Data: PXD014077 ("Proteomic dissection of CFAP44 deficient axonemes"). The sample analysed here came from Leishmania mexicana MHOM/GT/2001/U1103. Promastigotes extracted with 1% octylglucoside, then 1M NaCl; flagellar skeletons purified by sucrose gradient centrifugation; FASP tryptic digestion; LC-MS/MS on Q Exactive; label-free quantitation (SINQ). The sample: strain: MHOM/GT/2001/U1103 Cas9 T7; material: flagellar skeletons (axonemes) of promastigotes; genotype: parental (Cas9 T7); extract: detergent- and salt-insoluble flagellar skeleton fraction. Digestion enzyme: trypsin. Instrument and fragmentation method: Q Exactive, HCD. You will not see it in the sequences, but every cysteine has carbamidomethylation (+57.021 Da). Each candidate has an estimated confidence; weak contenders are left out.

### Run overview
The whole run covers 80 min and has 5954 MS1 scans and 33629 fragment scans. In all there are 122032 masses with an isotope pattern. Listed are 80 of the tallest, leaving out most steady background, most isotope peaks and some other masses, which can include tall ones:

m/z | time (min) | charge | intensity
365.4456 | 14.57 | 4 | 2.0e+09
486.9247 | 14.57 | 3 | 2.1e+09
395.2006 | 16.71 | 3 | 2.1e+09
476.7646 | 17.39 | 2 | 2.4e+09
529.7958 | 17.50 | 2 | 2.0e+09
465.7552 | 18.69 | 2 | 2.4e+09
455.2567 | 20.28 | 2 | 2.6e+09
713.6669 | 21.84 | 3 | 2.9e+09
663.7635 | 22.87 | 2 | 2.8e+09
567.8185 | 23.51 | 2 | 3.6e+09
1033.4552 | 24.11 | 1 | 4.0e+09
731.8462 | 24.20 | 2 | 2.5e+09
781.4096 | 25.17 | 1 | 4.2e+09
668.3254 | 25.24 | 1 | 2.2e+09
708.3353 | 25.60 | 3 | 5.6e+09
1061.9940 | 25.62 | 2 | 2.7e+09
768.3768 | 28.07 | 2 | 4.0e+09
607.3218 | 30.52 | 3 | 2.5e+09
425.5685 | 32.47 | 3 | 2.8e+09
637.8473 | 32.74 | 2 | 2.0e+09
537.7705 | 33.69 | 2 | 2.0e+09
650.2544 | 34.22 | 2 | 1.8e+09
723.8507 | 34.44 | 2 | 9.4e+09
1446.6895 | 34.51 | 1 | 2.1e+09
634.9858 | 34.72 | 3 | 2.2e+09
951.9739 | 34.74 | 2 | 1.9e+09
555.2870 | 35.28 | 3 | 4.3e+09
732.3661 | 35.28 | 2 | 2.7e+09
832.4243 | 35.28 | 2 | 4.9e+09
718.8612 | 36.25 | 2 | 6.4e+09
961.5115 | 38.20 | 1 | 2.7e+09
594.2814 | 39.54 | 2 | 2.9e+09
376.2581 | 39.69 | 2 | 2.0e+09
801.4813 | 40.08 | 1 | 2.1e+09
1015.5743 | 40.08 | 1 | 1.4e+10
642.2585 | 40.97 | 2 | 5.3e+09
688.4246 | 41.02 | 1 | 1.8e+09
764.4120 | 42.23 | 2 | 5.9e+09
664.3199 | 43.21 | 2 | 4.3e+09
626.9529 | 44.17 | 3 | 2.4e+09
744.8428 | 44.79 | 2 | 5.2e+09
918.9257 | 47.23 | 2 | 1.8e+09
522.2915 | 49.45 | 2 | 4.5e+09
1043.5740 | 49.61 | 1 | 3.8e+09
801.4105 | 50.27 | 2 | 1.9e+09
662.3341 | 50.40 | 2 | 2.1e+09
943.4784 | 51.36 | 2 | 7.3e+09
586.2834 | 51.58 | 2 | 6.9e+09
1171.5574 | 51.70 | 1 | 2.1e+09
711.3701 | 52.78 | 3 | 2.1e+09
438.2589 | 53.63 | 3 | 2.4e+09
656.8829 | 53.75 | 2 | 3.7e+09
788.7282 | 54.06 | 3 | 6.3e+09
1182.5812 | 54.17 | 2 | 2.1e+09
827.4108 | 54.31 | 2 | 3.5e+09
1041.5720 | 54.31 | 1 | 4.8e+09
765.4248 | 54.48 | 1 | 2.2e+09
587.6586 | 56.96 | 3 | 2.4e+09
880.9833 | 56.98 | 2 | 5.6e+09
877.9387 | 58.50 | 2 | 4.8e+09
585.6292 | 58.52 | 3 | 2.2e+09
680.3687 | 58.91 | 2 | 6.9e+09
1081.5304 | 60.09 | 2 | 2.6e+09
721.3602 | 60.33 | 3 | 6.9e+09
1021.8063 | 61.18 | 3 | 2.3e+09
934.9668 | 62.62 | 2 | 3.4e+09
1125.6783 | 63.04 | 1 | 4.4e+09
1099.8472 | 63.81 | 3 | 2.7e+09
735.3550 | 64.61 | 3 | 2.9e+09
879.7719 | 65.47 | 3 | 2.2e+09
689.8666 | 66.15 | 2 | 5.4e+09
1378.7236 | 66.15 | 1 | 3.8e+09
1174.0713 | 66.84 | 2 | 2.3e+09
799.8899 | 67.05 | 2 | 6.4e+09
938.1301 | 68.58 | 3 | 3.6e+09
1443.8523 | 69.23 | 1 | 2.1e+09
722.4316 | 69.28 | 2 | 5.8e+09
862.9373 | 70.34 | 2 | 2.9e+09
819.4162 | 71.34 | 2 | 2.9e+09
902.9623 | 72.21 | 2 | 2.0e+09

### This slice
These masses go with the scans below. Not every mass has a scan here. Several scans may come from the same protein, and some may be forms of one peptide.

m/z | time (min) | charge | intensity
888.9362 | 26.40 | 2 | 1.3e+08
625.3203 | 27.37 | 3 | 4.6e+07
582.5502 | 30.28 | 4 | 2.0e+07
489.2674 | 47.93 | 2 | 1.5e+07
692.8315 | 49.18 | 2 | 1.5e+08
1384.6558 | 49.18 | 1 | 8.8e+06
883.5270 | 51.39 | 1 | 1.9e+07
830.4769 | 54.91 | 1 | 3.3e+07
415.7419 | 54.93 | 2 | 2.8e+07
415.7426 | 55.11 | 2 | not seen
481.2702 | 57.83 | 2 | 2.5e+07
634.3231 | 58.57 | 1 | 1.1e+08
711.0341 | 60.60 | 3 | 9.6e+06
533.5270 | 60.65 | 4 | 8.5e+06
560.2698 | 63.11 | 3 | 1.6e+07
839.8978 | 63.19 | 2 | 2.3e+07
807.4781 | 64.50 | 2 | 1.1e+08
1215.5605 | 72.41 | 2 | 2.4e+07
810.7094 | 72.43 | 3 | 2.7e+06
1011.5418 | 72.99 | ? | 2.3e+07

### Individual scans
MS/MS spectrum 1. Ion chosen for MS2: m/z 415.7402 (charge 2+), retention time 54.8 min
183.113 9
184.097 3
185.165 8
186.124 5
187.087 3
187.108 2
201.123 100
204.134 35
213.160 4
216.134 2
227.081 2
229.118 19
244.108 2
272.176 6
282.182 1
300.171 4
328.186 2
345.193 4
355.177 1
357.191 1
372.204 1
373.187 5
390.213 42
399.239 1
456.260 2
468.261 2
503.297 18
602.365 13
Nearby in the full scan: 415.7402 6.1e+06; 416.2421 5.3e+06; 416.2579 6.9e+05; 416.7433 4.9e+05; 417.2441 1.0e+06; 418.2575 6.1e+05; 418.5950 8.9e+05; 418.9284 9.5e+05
What each peak is: 204.134 is y2 +GK, 390.213 is y3 +W, 503.297 is y4 +L, 602.365 is y5 +V, 229.118 is b2 +DL, 328.186 is b3 +V, 186.124 is y2-H2O, 187.108 is y2-NH3, 372.204 is y3-H2O, 373.187 is y3-NH3, 201.123 is a2, 185.165 is internal LV-CO, 213.160 is internal LV, 244.108 is internal WG, 272.176 is internal LW-CO, 300.171 is internal LW, 357.191 is internal LWG, 399.239 is internal VLW, 456.260 is internal VLWG
Assignment: DLVLWGK
P(correct): 90%
Alternatives: none found
Protein: Radial spoke head protein 9 homolog (LMXM_32_2500, E9B489)

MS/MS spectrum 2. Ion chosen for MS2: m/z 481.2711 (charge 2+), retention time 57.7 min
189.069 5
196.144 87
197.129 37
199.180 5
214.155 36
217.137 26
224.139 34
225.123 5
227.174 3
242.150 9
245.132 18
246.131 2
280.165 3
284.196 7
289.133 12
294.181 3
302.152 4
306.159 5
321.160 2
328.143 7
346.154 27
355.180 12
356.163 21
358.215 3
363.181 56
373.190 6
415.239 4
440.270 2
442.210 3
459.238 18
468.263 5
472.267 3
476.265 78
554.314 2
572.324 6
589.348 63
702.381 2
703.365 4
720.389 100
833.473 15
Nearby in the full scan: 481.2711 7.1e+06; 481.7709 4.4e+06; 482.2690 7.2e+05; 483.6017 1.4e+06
What each peak is: 306.159 is y2 +MR, 363.181 is y3 +G, 476.265 is y4 +L, 589.348 is y5 +L, 720.389 is y6 +M, 833.473 is y7 +L, 242.150 is b2 +QL, 373.190 is b3 +M, 289.133 is y2-NH3, 346.154 is y3-NH3, 459.238 is y4-NH3, 572.324 is y5-NH3, 703.365 is y6-NH3, 224.139 is b2-H2O, 225.123 is b2-NH3, 355.180 is b3-H2O, 356.163 is b3-NH3, 468.263 is b4-H2O, 214.155 is a2, 472.267 is prec-H2O++, 189.069 is internal GM, 199.180 is internal LL-CO, 217.137 is internal LM-CO, 227.174 is internal LL, 245.132 is internal LM, 284.196 is internal LLG, 302.152 is internal LGM, 358.215 is internal LML, 415.239 is internal MLLG
Assignment: QLMLLGMR
P(correct): 99%
Alternatives: none found
Protein: Radial spoke head protein 9 homolog (LMXM_32_2500, E9B489)

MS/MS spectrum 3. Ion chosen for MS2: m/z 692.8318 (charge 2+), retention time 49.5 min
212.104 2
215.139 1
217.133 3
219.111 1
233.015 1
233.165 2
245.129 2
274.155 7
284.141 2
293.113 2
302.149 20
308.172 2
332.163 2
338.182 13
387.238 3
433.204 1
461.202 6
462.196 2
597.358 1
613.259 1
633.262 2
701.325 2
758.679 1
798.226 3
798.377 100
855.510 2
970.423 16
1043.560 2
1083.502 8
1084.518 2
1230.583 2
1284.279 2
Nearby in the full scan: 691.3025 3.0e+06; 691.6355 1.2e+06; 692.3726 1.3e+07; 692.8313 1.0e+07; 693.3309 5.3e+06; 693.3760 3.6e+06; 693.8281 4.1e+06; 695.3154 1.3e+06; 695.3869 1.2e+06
What each peak is: 338.182 is y2 +YR, 701.325 is y5 +AYE, 798.377 is y6 +P, 970.423 is y8 +GD, 1083.502 is y9 +I, 1230.583 is y10 +F, 302.149 is b3 +GPF, 613.259 is y4-NH3, 284.141 is b3-H2O, 274.155 is a3, 217.133 is internal PF-CO, 245.129 is internal PF, 293.113 is internal YE, 332.163 is internal PAY, 461.202 is internal PAYE
Assignment: GPFIGDPAYEYR
P(correct): 99%
Alternatives: none found
Protein: Radial spoke head protein 9 homolog (LMXM_32_2500, E9B489)

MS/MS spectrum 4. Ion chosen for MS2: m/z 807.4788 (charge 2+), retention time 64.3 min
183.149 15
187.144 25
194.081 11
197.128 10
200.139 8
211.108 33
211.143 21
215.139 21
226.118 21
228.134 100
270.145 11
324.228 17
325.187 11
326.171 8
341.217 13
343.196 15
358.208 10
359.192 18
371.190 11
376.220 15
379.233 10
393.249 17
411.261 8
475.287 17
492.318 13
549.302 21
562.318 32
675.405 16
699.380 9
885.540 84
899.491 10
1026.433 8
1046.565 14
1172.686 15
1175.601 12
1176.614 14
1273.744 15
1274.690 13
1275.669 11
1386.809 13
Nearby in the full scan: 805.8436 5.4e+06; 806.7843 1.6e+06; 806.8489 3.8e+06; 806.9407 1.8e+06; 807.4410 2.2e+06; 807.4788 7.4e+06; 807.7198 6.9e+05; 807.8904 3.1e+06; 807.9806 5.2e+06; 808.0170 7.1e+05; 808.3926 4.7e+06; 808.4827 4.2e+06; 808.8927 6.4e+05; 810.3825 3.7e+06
What each peak is: 376.220 is y3 +QTK, 475.287 is y4 +V, 562.318 is y5 +S, 675.405 is y6 +L, 885.540 is y8 +PL, 1172.686 is y11 +SSL, 1273.744 is y12 +T, 1386.809 is y13 +L, 228.134 is b2 +VQ, 341.217 is b3 +L, 358.208 is y3-H2O, 359.192 is y3-NH3, 211.108 is b2-NH3, 200.139 is a2, 187.144 is internal LT-CO, 197.128 is internal LT-H2O, 215.139 is internal LT, 324.228 is internal LPL, 325.187 is internal QLT-H2O, 343.196 is internal QLT, 411.261 is internal SLPL
Assignment: VQLTSSLPLLSVQTK
P(correct): 99%
Alternatives: none found
Protein: Radial spoke head protein 9 homolog (LMXM_32_2500, E9B489)
Looks chimeric with: LPQVEFSLGPIQER/2 at m/z 806.94, with 211.143 is b2, 699.380 is y6, 899.491 is y8, 1046.565 is y9, 1175.601 is y10

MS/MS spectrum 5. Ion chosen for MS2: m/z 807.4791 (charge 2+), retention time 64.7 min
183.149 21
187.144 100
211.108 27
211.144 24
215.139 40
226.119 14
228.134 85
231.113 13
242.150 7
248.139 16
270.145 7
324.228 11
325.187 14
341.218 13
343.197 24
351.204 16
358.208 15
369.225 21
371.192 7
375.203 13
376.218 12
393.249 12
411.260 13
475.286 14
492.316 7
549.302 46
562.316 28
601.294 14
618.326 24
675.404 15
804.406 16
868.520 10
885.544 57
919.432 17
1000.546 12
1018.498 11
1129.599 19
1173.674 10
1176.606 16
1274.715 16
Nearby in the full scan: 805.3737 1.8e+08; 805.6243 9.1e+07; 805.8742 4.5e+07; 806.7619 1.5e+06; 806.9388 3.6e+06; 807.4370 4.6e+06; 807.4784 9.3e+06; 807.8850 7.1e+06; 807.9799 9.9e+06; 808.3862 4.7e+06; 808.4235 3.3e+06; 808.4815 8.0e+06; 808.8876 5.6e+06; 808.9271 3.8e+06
The same precursor as scan 4 and at about the same time. Recurring here: scan 4's b2, b3, y3, y4, y5, y6 and y8.
What each peak is: 376.218 is y3 +QTK, 475.286 is y4 +V, 562.316 is y5 +S, 675.404 is y6 +L, 885.544 is y8 +PL, 228.134 is b2 +VQ, 341.218 is b3 +L, 358.208 is y3-H2O, 868.520 is y8-NH3, 211.108 is b2-NH3, 324.228 is internal LPL, 325.187 is internal QLT-H2O, 343.197 is internal QLT, 411.260 is internal SLPL
Assignment: VQLTSSLPLLSVQTK
P(correct): 99%
Alternatives: none found
Protein: Radial spoke head protein 9 homolog (LMXM_32_2500, E9B489)

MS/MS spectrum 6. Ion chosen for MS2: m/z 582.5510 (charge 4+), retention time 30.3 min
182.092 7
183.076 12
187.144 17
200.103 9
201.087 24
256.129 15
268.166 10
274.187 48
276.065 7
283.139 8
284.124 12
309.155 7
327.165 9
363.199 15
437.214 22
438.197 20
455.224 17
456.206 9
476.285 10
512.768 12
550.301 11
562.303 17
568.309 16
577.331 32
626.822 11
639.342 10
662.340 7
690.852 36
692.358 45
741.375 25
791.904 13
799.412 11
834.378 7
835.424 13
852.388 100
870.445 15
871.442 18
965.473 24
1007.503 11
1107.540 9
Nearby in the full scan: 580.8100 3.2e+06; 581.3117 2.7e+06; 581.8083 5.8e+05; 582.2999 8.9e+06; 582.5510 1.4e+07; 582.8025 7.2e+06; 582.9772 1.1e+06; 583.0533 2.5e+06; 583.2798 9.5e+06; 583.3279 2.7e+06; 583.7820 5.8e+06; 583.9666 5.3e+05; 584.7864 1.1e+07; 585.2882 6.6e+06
What each peak is: 274.187 is y2 +VR, 512.768 is y9++, 562.303 is y10++ +V, 626.822 is y11++ +E, 662.340 is y12++ +A, 690.852 is y13++ +G, 741.375 is y14++ +T, 791.904 is y15++ +T, 835.424 is y16++ +S, 200.103 is b2 +QA, 799.412 is y7-NH3, 870.445 is y8-NH3, 1007.503 is y9-NH3, 182.092 is b2-H2O, 183.076 is b2-NH3, 283.139 is b3-H2O, 284.124 is b3-NH3, 455.224 is b5-H2O, 456.206 is b5-NH3, 568.309 is b6-H2O, 639.342 is b7-H2O, 201.087 is internal AE, 437.214 is internal AEVH, 871.442 is y8-NH3 M+1
Assignment: QATATIASTTGAEVHAGERAEVR picked at isotope +1
P(correct): 90%
Alternatives: none found
Protein: Radial spoke head protein 9 homolog (LMXM_32_2500, E9B489)

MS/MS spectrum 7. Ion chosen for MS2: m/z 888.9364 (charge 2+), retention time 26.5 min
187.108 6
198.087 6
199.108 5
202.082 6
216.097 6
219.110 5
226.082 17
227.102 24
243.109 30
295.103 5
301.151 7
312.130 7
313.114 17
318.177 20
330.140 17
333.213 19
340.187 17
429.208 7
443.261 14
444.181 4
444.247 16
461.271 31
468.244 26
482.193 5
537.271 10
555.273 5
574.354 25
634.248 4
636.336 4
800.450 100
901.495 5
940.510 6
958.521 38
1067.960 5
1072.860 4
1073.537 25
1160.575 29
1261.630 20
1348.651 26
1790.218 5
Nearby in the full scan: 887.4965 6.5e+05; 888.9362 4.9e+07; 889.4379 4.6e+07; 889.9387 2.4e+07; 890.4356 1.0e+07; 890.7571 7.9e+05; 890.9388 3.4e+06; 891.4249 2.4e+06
What each peak is: 333.213 is y3 +SVK, 461.271 is y4 +Q, 574.354 is y5 +I, 800.450 is y7 +PE, 901.495 is y8 +T, 958.521 is y9 +G, 1073.537 is y10 +D, 537.271 is y10++, 1160.575 is y11 +S, 1261.630 is y12 +T, 1348.651 is y13 +S, 187.108 is b2 +VS, 301.151 is b3 +N, 429.208 is b4 +Q, 443.261 is y4-H2O, 444.247 is y4-NH3, 940.510 is y9-H2O, 198.087 is internal QS-H2O, 199.108 is internal TP, 202.082 is internal SN, 216.097 is internal QS, 227.102 is internal PE, 243.109 is internal NQ, 312.130 is internal SNQ-H2O, 330.140 is internal SNQ, 340.187 is internal PEI, 468.244 is internal PEIQ, 555.273 is internal PEIQS
Assignment: VSNQSTSDGTPEIQSVK
P(correct): 99%
Alternatives: none found
Protein: Radial spoke head protein 9 homolog (LMXM_32_2500, E9B489)

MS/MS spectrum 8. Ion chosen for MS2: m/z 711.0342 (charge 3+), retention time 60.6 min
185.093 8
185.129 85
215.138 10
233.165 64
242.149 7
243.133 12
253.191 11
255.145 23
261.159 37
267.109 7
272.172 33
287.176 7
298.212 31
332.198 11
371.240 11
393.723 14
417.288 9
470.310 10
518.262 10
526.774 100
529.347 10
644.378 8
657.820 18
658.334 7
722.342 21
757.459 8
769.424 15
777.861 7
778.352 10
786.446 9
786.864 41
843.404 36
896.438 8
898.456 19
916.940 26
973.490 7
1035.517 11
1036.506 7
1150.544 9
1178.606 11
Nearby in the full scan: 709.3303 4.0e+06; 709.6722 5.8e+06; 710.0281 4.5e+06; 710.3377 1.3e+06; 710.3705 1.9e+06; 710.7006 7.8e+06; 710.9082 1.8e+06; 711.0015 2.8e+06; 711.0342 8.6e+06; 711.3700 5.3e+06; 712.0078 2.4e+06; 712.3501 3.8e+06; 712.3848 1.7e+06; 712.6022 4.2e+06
What each peak is: 272.172 is y2 +PR, 371.240 is y3 +V, 470.310 is y4 +V, 786.446 is y6 +CR, 393.723 is y6++, 526.774 is y8++ +HE, 657.820 is y10++ +FD, 722.342 is y11++ +E, 786.864 is y12++ +E, 843.404 is y13++ +I, 916.940 is y14++ +F, 973.490 is y15++ +L, 185.129 is b2 +LA, 298.212 is b3 +L, 255.145 is y2-NH3, 898.456 is y7-NH3, 1035.517 is y8-NH3, 518.262 is y8-NH3++, 1150.544 is y9-NH3, 777.861 is y12-H2O++, 778.352 is y12-NH3++, 215.138 is internal IE-CO, 233.165 is internal LF-CO, 243.133 is internal IE, 261.159 is internal LF, 267.109 is internal HE, 332.198 is internal ALF
Assignment: LALFIEEFDHECRVVPR picked at isotope +1
P(correct): 99%
Alternatives: none found
Protein: Radial spoke head protein 9 homolog (LMXM_32_2500, E9B489)

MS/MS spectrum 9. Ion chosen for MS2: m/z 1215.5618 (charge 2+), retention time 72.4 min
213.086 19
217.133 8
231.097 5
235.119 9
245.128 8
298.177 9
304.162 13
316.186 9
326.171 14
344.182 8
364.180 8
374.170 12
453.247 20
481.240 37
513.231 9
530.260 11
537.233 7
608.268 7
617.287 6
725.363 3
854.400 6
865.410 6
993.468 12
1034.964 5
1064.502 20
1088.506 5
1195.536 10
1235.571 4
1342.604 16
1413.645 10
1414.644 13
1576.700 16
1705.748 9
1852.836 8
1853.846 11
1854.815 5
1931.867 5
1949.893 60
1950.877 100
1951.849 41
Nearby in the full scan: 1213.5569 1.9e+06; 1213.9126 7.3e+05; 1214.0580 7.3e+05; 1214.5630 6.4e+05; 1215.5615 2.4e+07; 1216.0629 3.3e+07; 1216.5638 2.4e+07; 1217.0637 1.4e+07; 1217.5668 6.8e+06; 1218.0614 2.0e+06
What each peak is: 304.162 is y2 +ER, 530.260 is y4 +PE, 617.287 is y5 +S, 865.410 is y7 +TF, 993.468 is y9 +GA, 1064.502 is y10 +A, 1195.536 is y11 +M, 1342.604 is y12 +F, 1413.645 is y13 +A, 1576.700 is y14 +Y, 1705.748 is y15 +E, 1852.836 is y16 +F, 1949.893 is y17 +P, 231.097 is b2 +(ac)-TS, 344.182 is b3 +L, 481.240 is b4 +H, 725.363 is b6 +PF, 854.400 is b7 +E, 1088.506 is b9 +YA, 1235.571 is b10 +F, 513.231 is y4-NH3, 1931.867 is y17-H2O, 1034.964 is y18-H2O++, 213.086 is b2-H2O, 326.171 is b3-H2O, 316.186 is a3, 453.247 is a4, 217.133 is internal PF-CO, 235.119 is internal HP, 245.128 is internal PF, 374.170 is internal PFE, 537.233 is internal PFEY, 608.268 is internal PFEYA, 1414.644 is y13 M+1, 1853.846 is y16 M+1
Assignment: (ac)-TSLHPFEYAFMAGATFSPEER
P(correct): 99%
Alternatives: none found
Protein: Radial spoke head protein 9 homolog (LMXM_32_2500, E9B489)

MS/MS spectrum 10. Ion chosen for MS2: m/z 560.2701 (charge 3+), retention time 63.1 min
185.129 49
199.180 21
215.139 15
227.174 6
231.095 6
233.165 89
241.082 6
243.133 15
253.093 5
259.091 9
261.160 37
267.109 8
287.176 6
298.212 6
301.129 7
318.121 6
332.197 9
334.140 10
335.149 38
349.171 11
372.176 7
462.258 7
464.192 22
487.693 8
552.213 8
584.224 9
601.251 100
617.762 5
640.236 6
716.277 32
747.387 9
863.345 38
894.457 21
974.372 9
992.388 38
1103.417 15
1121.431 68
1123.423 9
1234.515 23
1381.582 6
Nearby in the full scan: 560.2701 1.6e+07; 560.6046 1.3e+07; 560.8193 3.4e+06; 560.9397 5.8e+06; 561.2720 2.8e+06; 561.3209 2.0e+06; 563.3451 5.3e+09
What each peak is: 335.149 is y2 +CR, 464.192 is y3 +E, 601.251 is y4 +H, 301.129 is y4++, 716.277 is y5 +D, 863.345 is y6 +F, 992.388 is y7 +E, 1121.431 is y8 +E, 1234.515 is y9 +I, 617.762 is y9++, 1381.582 is y10 +F, 185.129 is b2 +LA, 298.212 is b3 +L, 318.121 is y2-NH3, 584.224 is y4-NH3, 974.372 is y7-H2O, 487.693 is y7-H2O++, 1103.417 is y8-H2O, 552.213 is y8-H2O++, 215.139 is internal IE-CO, 231.095 is internal EE-CO, 233.165 is internal LF-CO, 241.082 is internal EE-H2O, 243.133 is internal IE, 253.093 is internal DH, 259.091 is internal EE, 261.160 is internal LF, 267.109 is internal HE, 332.197 is internal ALF, 372.176 is internal IEE
Assignment: LALFIEEFDHECR
P(correct): 99%
Alternatives: none found
Protein: Radial spoke head protein 9 homolog (LMXM_32_2500, E9B489)

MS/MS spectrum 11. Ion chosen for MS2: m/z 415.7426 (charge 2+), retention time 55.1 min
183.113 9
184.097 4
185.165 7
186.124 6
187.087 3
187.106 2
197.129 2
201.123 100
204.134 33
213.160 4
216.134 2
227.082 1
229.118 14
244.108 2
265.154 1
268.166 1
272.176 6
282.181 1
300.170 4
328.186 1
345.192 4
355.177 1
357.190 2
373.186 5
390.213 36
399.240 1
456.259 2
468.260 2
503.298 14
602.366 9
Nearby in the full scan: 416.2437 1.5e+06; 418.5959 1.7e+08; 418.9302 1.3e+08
The same precursor as scan 1 and at about the same time. Shared peaks include scan 1's b2, b3, y2, y3, y4 and y5.
What each peak is: 204.134 is y2 +GK, 390.213 is y3 +W, 503.298 is y4 +L, 602.366 is y5 +V, 229.118 is b2 +DL, 328.186 is b3 +V, 186.124 is y2-H2O, 187.106 is y2-NH3, 373.186 is y3-NH3, 201.123 is a2, 185.165 is internal LV-CO, 213.160 is internal LV, 244.108 is internal WG, 272.176 is internal LW-CO, 300.170 is internal LW, 357.190 is internal LWG, 399.240 is internal VLW, 456.259 is internal VLWG
Assignment: DLVLWGK
P(correct): 98%
Alternatives: none found
Protein: Radial spoke head protein 9 homolog (LMXM_32_2500, E9B489)

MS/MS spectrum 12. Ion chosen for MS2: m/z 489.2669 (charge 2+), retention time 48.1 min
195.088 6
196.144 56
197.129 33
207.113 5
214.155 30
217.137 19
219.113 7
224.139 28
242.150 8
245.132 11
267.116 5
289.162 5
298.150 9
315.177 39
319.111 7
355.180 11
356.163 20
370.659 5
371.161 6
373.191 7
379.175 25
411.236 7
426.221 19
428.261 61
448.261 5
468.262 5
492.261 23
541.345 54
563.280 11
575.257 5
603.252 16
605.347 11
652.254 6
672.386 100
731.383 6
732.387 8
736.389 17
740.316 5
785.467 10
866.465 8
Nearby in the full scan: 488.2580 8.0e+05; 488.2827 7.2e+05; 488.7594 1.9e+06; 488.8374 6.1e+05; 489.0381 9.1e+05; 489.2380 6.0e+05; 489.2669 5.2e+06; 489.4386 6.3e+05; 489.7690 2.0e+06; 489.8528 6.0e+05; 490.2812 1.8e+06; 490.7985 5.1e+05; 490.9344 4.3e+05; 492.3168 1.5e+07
Relative to scan 2, the neutral mass is about 15.99 Da heavier. The peaks in common include scan 2's b2 and b3. Shifted by that mass: scan 2's y3 to 379.175, y4 to 492.261, y5 to 605.347, y6 to 736.389.
What each peak is: 379.175 is y3 +GM(ox)R, 492.261 is y4 +L, 605.347 is y5 +L, 736.389 is y6 +M, 242.150 is b2 +QL, 373.191 is b3 +M, 315.177 is y3-CH4SO, 428.261 is y4-CH4SO, 541.345 is y5-CH4SO, 672.386 is y6-CH4SO, 785.467 is y7-CH4SO, 224.139 is b2-H2O, 355.180 is b3-H2O, 356.163 is b3-NH3, 468.262 is b4-H2O, 214.155 is a2
Assignment: QLMLLGM(ox)R
P(correct): 99%
Alternatives: none found
Protein: Radial spoke head protein 9 homolog (LMXM_32_2500, E9B489)
Looks chimeric with: HGSGTYHLLDGSSFIGTFHHNR/5 at m/z 488.84, with 195.088 is b2, 289.162 is y2, 426.221 is y3, 563.280 is y4, 603.252 is b6, 740.316 is b7

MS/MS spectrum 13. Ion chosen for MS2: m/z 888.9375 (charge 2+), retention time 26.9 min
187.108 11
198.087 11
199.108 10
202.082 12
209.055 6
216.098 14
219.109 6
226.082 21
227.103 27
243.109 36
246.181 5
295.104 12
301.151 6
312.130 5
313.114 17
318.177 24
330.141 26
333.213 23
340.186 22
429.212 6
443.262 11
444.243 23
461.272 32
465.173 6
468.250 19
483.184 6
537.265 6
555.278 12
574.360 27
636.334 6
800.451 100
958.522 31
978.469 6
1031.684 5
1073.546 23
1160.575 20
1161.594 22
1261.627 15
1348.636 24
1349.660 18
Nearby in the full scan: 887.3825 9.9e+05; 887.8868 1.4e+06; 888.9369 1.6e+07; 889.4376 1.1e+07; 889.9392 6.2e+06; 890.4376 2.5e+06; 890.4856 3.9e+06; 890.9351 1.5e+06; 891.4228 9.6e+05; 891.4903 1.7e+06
Same precursor as scan 7 and at about the same time. Shared peaks include scan 7's y3, y4, y5, y7, y9, y10, y11 and y12.
What each peak is: 246.181 is y2 +VK, 333.213 is y3 +S, 461.272 is y4 +Q, 574.360 is y5 +I, 800.451 is y7 +PE, 958.522 is y9 +GT, 1073.546 is y10 +D, 1160.575 is y11 +S, 1261.627 is y12 +T, 187.108 is b2 +VS, 301.151 is b3 +N, 429.212 is b4 +Q, 443.262 is y4-H2O, 444.243 is y4-NH3, 198.087 is internal QS-H2O, 199.108 is internal TP, 202.082 is internal SN, 216.098 is internal QS, 227.103 is internal PE, 243.109 is internal NQ, 312.130 is internal SNQ-H2O, 330.141 is internal SNQ, 340.186 is internal PEI, 555.278 is internal PEIQS
Assignment: VSNQSTSDGTPEIQSVK
P(correct): 99%
Alternatives: none found
Protein: Radial spoke head protein 9 homolog (LMXM_32_2500, E9B489)

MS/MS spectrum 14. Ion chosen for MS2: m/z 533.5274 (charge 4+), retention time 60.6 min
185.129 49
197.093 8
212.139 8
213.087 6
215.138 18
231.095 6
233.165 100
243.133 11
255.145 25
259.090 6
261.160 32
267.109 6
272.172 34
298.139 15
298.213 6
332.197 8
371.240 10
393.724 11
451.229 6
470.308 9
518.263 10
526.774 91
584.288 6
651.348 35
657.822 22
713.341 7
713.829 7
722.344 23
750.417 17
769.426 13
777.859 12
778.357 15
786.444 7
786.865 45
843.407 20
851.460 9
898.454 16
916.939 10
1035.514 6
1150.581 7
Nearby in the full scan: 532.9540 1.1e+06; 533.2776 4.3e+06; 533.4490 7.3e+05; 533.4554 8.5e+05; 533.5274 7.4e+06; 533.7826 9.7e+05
What each peak is: 272.172 is y2 +PR, 371.240 is y3 +V, 470.308 is y4 +V, 786.444 is y6 +CR, 393.724 is y6++, 526.774 is y8++ +HE, 584.288 is y9++ +D, 657.822 is y10++ +F, 722.344 is y11++ +E, 786.865 is y12++ +E, 843.407 is y13++ +I, 916.939 is y14++ +F, 185.129 is b2 +LA, 298.213 is b3 +L, 255.145 is y2-NH3, 898.454 is y7-NH3, 1035.514 is y8-NH3, 518.263 is y8-NH3++, 713.341 is y11-H2O++, 713.829 is y11-NH3++, 777.859 is y12-H2O++, 778.357 is y12-NH3++, 215.138 is internal IE-CO, 233.165 is internal LF-CO, 243.133 is internal IE, 261.160 is internal LF, 267.109 is internal HE, 332.197 is internal ALF
Assignment: LALFIEEFDHECRVVPR picked at isotope +1
P(correct): 99%
Alternatives: none found
Protein: Radial spoke head protein 9 homolog (LMXM_32_2500, E9B489)

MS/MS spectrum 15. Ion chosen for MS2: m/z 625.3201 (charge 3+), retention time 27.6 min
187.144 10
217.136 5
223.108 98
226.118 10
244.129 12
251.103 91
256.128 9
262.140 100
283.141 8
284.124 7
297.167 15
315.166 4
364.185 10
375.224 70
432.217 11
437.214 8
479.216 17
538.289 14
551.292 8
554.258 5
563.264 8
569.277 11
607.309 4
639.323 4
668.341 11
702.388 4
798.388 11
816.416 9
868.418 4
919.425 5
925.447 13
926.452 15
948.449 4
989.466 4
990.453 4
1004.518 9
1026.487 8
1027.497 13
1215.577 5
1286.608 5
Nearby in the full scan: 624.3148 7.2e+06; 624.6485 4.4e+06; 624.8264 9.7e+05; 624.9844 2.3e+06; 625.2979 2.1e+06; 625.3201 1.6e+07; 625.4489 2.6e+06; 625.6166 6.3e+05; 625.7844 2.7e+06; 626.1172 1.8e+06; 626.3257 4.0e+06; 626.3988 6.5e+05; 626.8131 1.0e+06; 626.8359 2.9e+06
What each peak is: 432.217 is y4, 569.277 is y5 +H, 668.341 is y6 +V, 868.418 is y8 +AE, 925.447 is y9 +G, 1026.487 is y10 +T, 283.141 is b3-H2O, 284.124 is b3-NH3, 926.452 is y9 M+1, 1027.497 is y10 M+1
Assignment: QATATIASTTGAEVHAGER picked at isotope +3
P(correct): 90%
Alternatives: none found
Protein: Radial spoke head protein 9 homolog (LMXM_32_2500, E9B489)

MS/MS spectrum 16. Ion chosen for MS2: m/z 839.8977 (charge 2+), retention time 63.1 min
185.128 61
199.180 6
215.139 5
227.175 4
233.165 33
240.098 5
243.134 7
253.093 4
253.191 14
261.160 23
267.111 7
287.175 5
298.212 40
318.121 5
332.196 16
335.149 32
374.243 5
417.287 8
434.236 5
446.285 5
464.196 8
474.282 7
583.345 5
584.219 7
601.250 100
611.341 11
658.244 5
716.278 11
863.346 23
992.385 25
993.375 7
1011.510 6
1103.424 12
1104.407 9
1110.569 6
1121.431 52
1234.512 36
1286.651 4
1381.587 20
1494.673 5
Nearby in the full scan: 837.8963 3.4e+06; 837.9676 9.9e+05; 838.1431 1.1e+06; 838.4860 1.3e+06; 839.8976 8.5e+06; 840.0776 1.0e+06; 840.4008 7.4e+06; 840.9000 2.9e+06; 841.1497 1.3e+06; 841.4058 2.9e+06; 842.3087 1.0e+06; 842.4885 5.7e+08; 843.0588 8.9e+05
Same neutral mass as scan 10, at another charge and at about the same time. Shared peaks include that scan's y3, y4, y5, y6, y7, y8, y9 and y10.
What each peak is: 335.149 is y2 +CR, 464.196 is y3 +E, 601.250 is y4 +H, 716.278 is y5 +D, 863.346 is y6 +F, 992.385 is y7 +E, 1121.431 is y8 +E, 1234.512 is y9 +I, 1381.587 is y10 +F, 1494.673 is y11 +L, 185.128 is b2 +LA, 298.212 is b3 +L, 318.121 is y2-NH3, 584.219 is y4-NH3, 1103.424 is y8-H2O, 1104.407 is y8-NH3, 215.139 is internal IE-CO, 233.165 is internal LF-CO, 243.134 is internal IE, 253.093 is internal DH, 261.160 is internal LF, 267.111 is internal HE, 332.196 is internal ALF, 374.243 is internal LFI
Assignment: LALFIEEFDHECR
P(correct): 99%
Alternatives: none found
Protein: Radial spoke head protein 9 homolog (LMXM_32_2500, E9B489)

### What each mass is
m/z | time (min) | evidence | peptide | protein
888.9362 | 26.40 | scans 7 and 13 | VSNQSTSDGTPEIQSVK | Radial spoke head protein 9 homolog (E9B489)
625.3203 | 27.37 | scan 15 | QATATIASTTGAEVHAGER picked at isotope +3 | Radial spoke head protein 9 homolog (E9B489)
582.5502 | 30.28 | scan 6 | QATATIASTTGAEVHAGERAEVR picked at isotope +1 | Radial spoke head protein 9 homolog (E9B489)
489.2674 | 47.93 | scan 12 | QLMLLGM(ox)R | Radial spoke head protein 9 homolog (E9B489)
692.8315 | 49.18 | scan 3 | GPFIGDPAYEYR | Radial spoke head protein 9 homolog (E9B489)
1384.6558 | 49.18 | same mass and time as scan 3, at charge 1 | GPFIGDPAYEYR | Radial spoke head protein 9 homolog (E9B489)
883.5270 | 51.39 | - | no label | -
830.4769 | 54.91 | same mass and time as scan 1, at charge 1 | DLVLWGK | Radial spoke head protein 9 homolog (E9B489)
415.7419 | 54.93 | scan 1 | DLVLWGK | Radial spoke head protein 9 homolog (E9B489)
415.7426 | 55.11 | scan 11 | DLVLWGK | Radial spoke head protein 9 homolog (E9B489)
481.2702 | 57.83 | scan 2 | QLMLLGMR | Radial spoke head protein 9 homolog (E9B489)
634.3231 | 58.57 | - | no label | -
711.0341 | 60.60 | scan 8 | LALFIEEFDHECRVVPR picked at isotope +1 | Radial spoke head protein 9 homolog (E9B489)
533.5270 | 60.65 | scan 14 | LALFIEEFDHECRVVPR picked at isotope +1 | Radial spoke head protein 9 homolog (E9B489)
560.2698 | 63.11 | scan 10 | LALFIEEFDHECR | Radial spoke head protein 9 homolog (E9B489)
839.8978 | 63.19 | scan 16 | LALFIEEFDHECR | Radial spoke head protein 9 homolog (E9B489)
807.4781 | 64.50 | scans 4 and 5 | VQLTSSLPLLSVQTK | Radial spoke head protein 9 homolog (E9B489)
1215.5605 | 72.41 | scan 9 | (ac)-TSLHPFEYAFMAGATFSPEER | Radial spoke head protein 9 homolog (E9B489)
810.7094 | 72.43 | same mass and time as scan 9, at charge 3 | (ac)-TSLHPFEYAFMAGATFSPEER | Radial spoke head protein 9 homolog (E9B489)
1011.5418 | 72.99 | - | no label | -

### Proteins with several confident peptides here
- Scans 1, 2, 3, 4, 5, 6, 7, 8, 9, 10, 11, 12, 13, 14, 15 and 16: 10 peptides of Radial spoke head protein 9 homolog (LMXM_32_2500, E9B489). These scans cover residues 2-37, 40-46, 109-145, 150-166 and 175-197 of its 319 residues.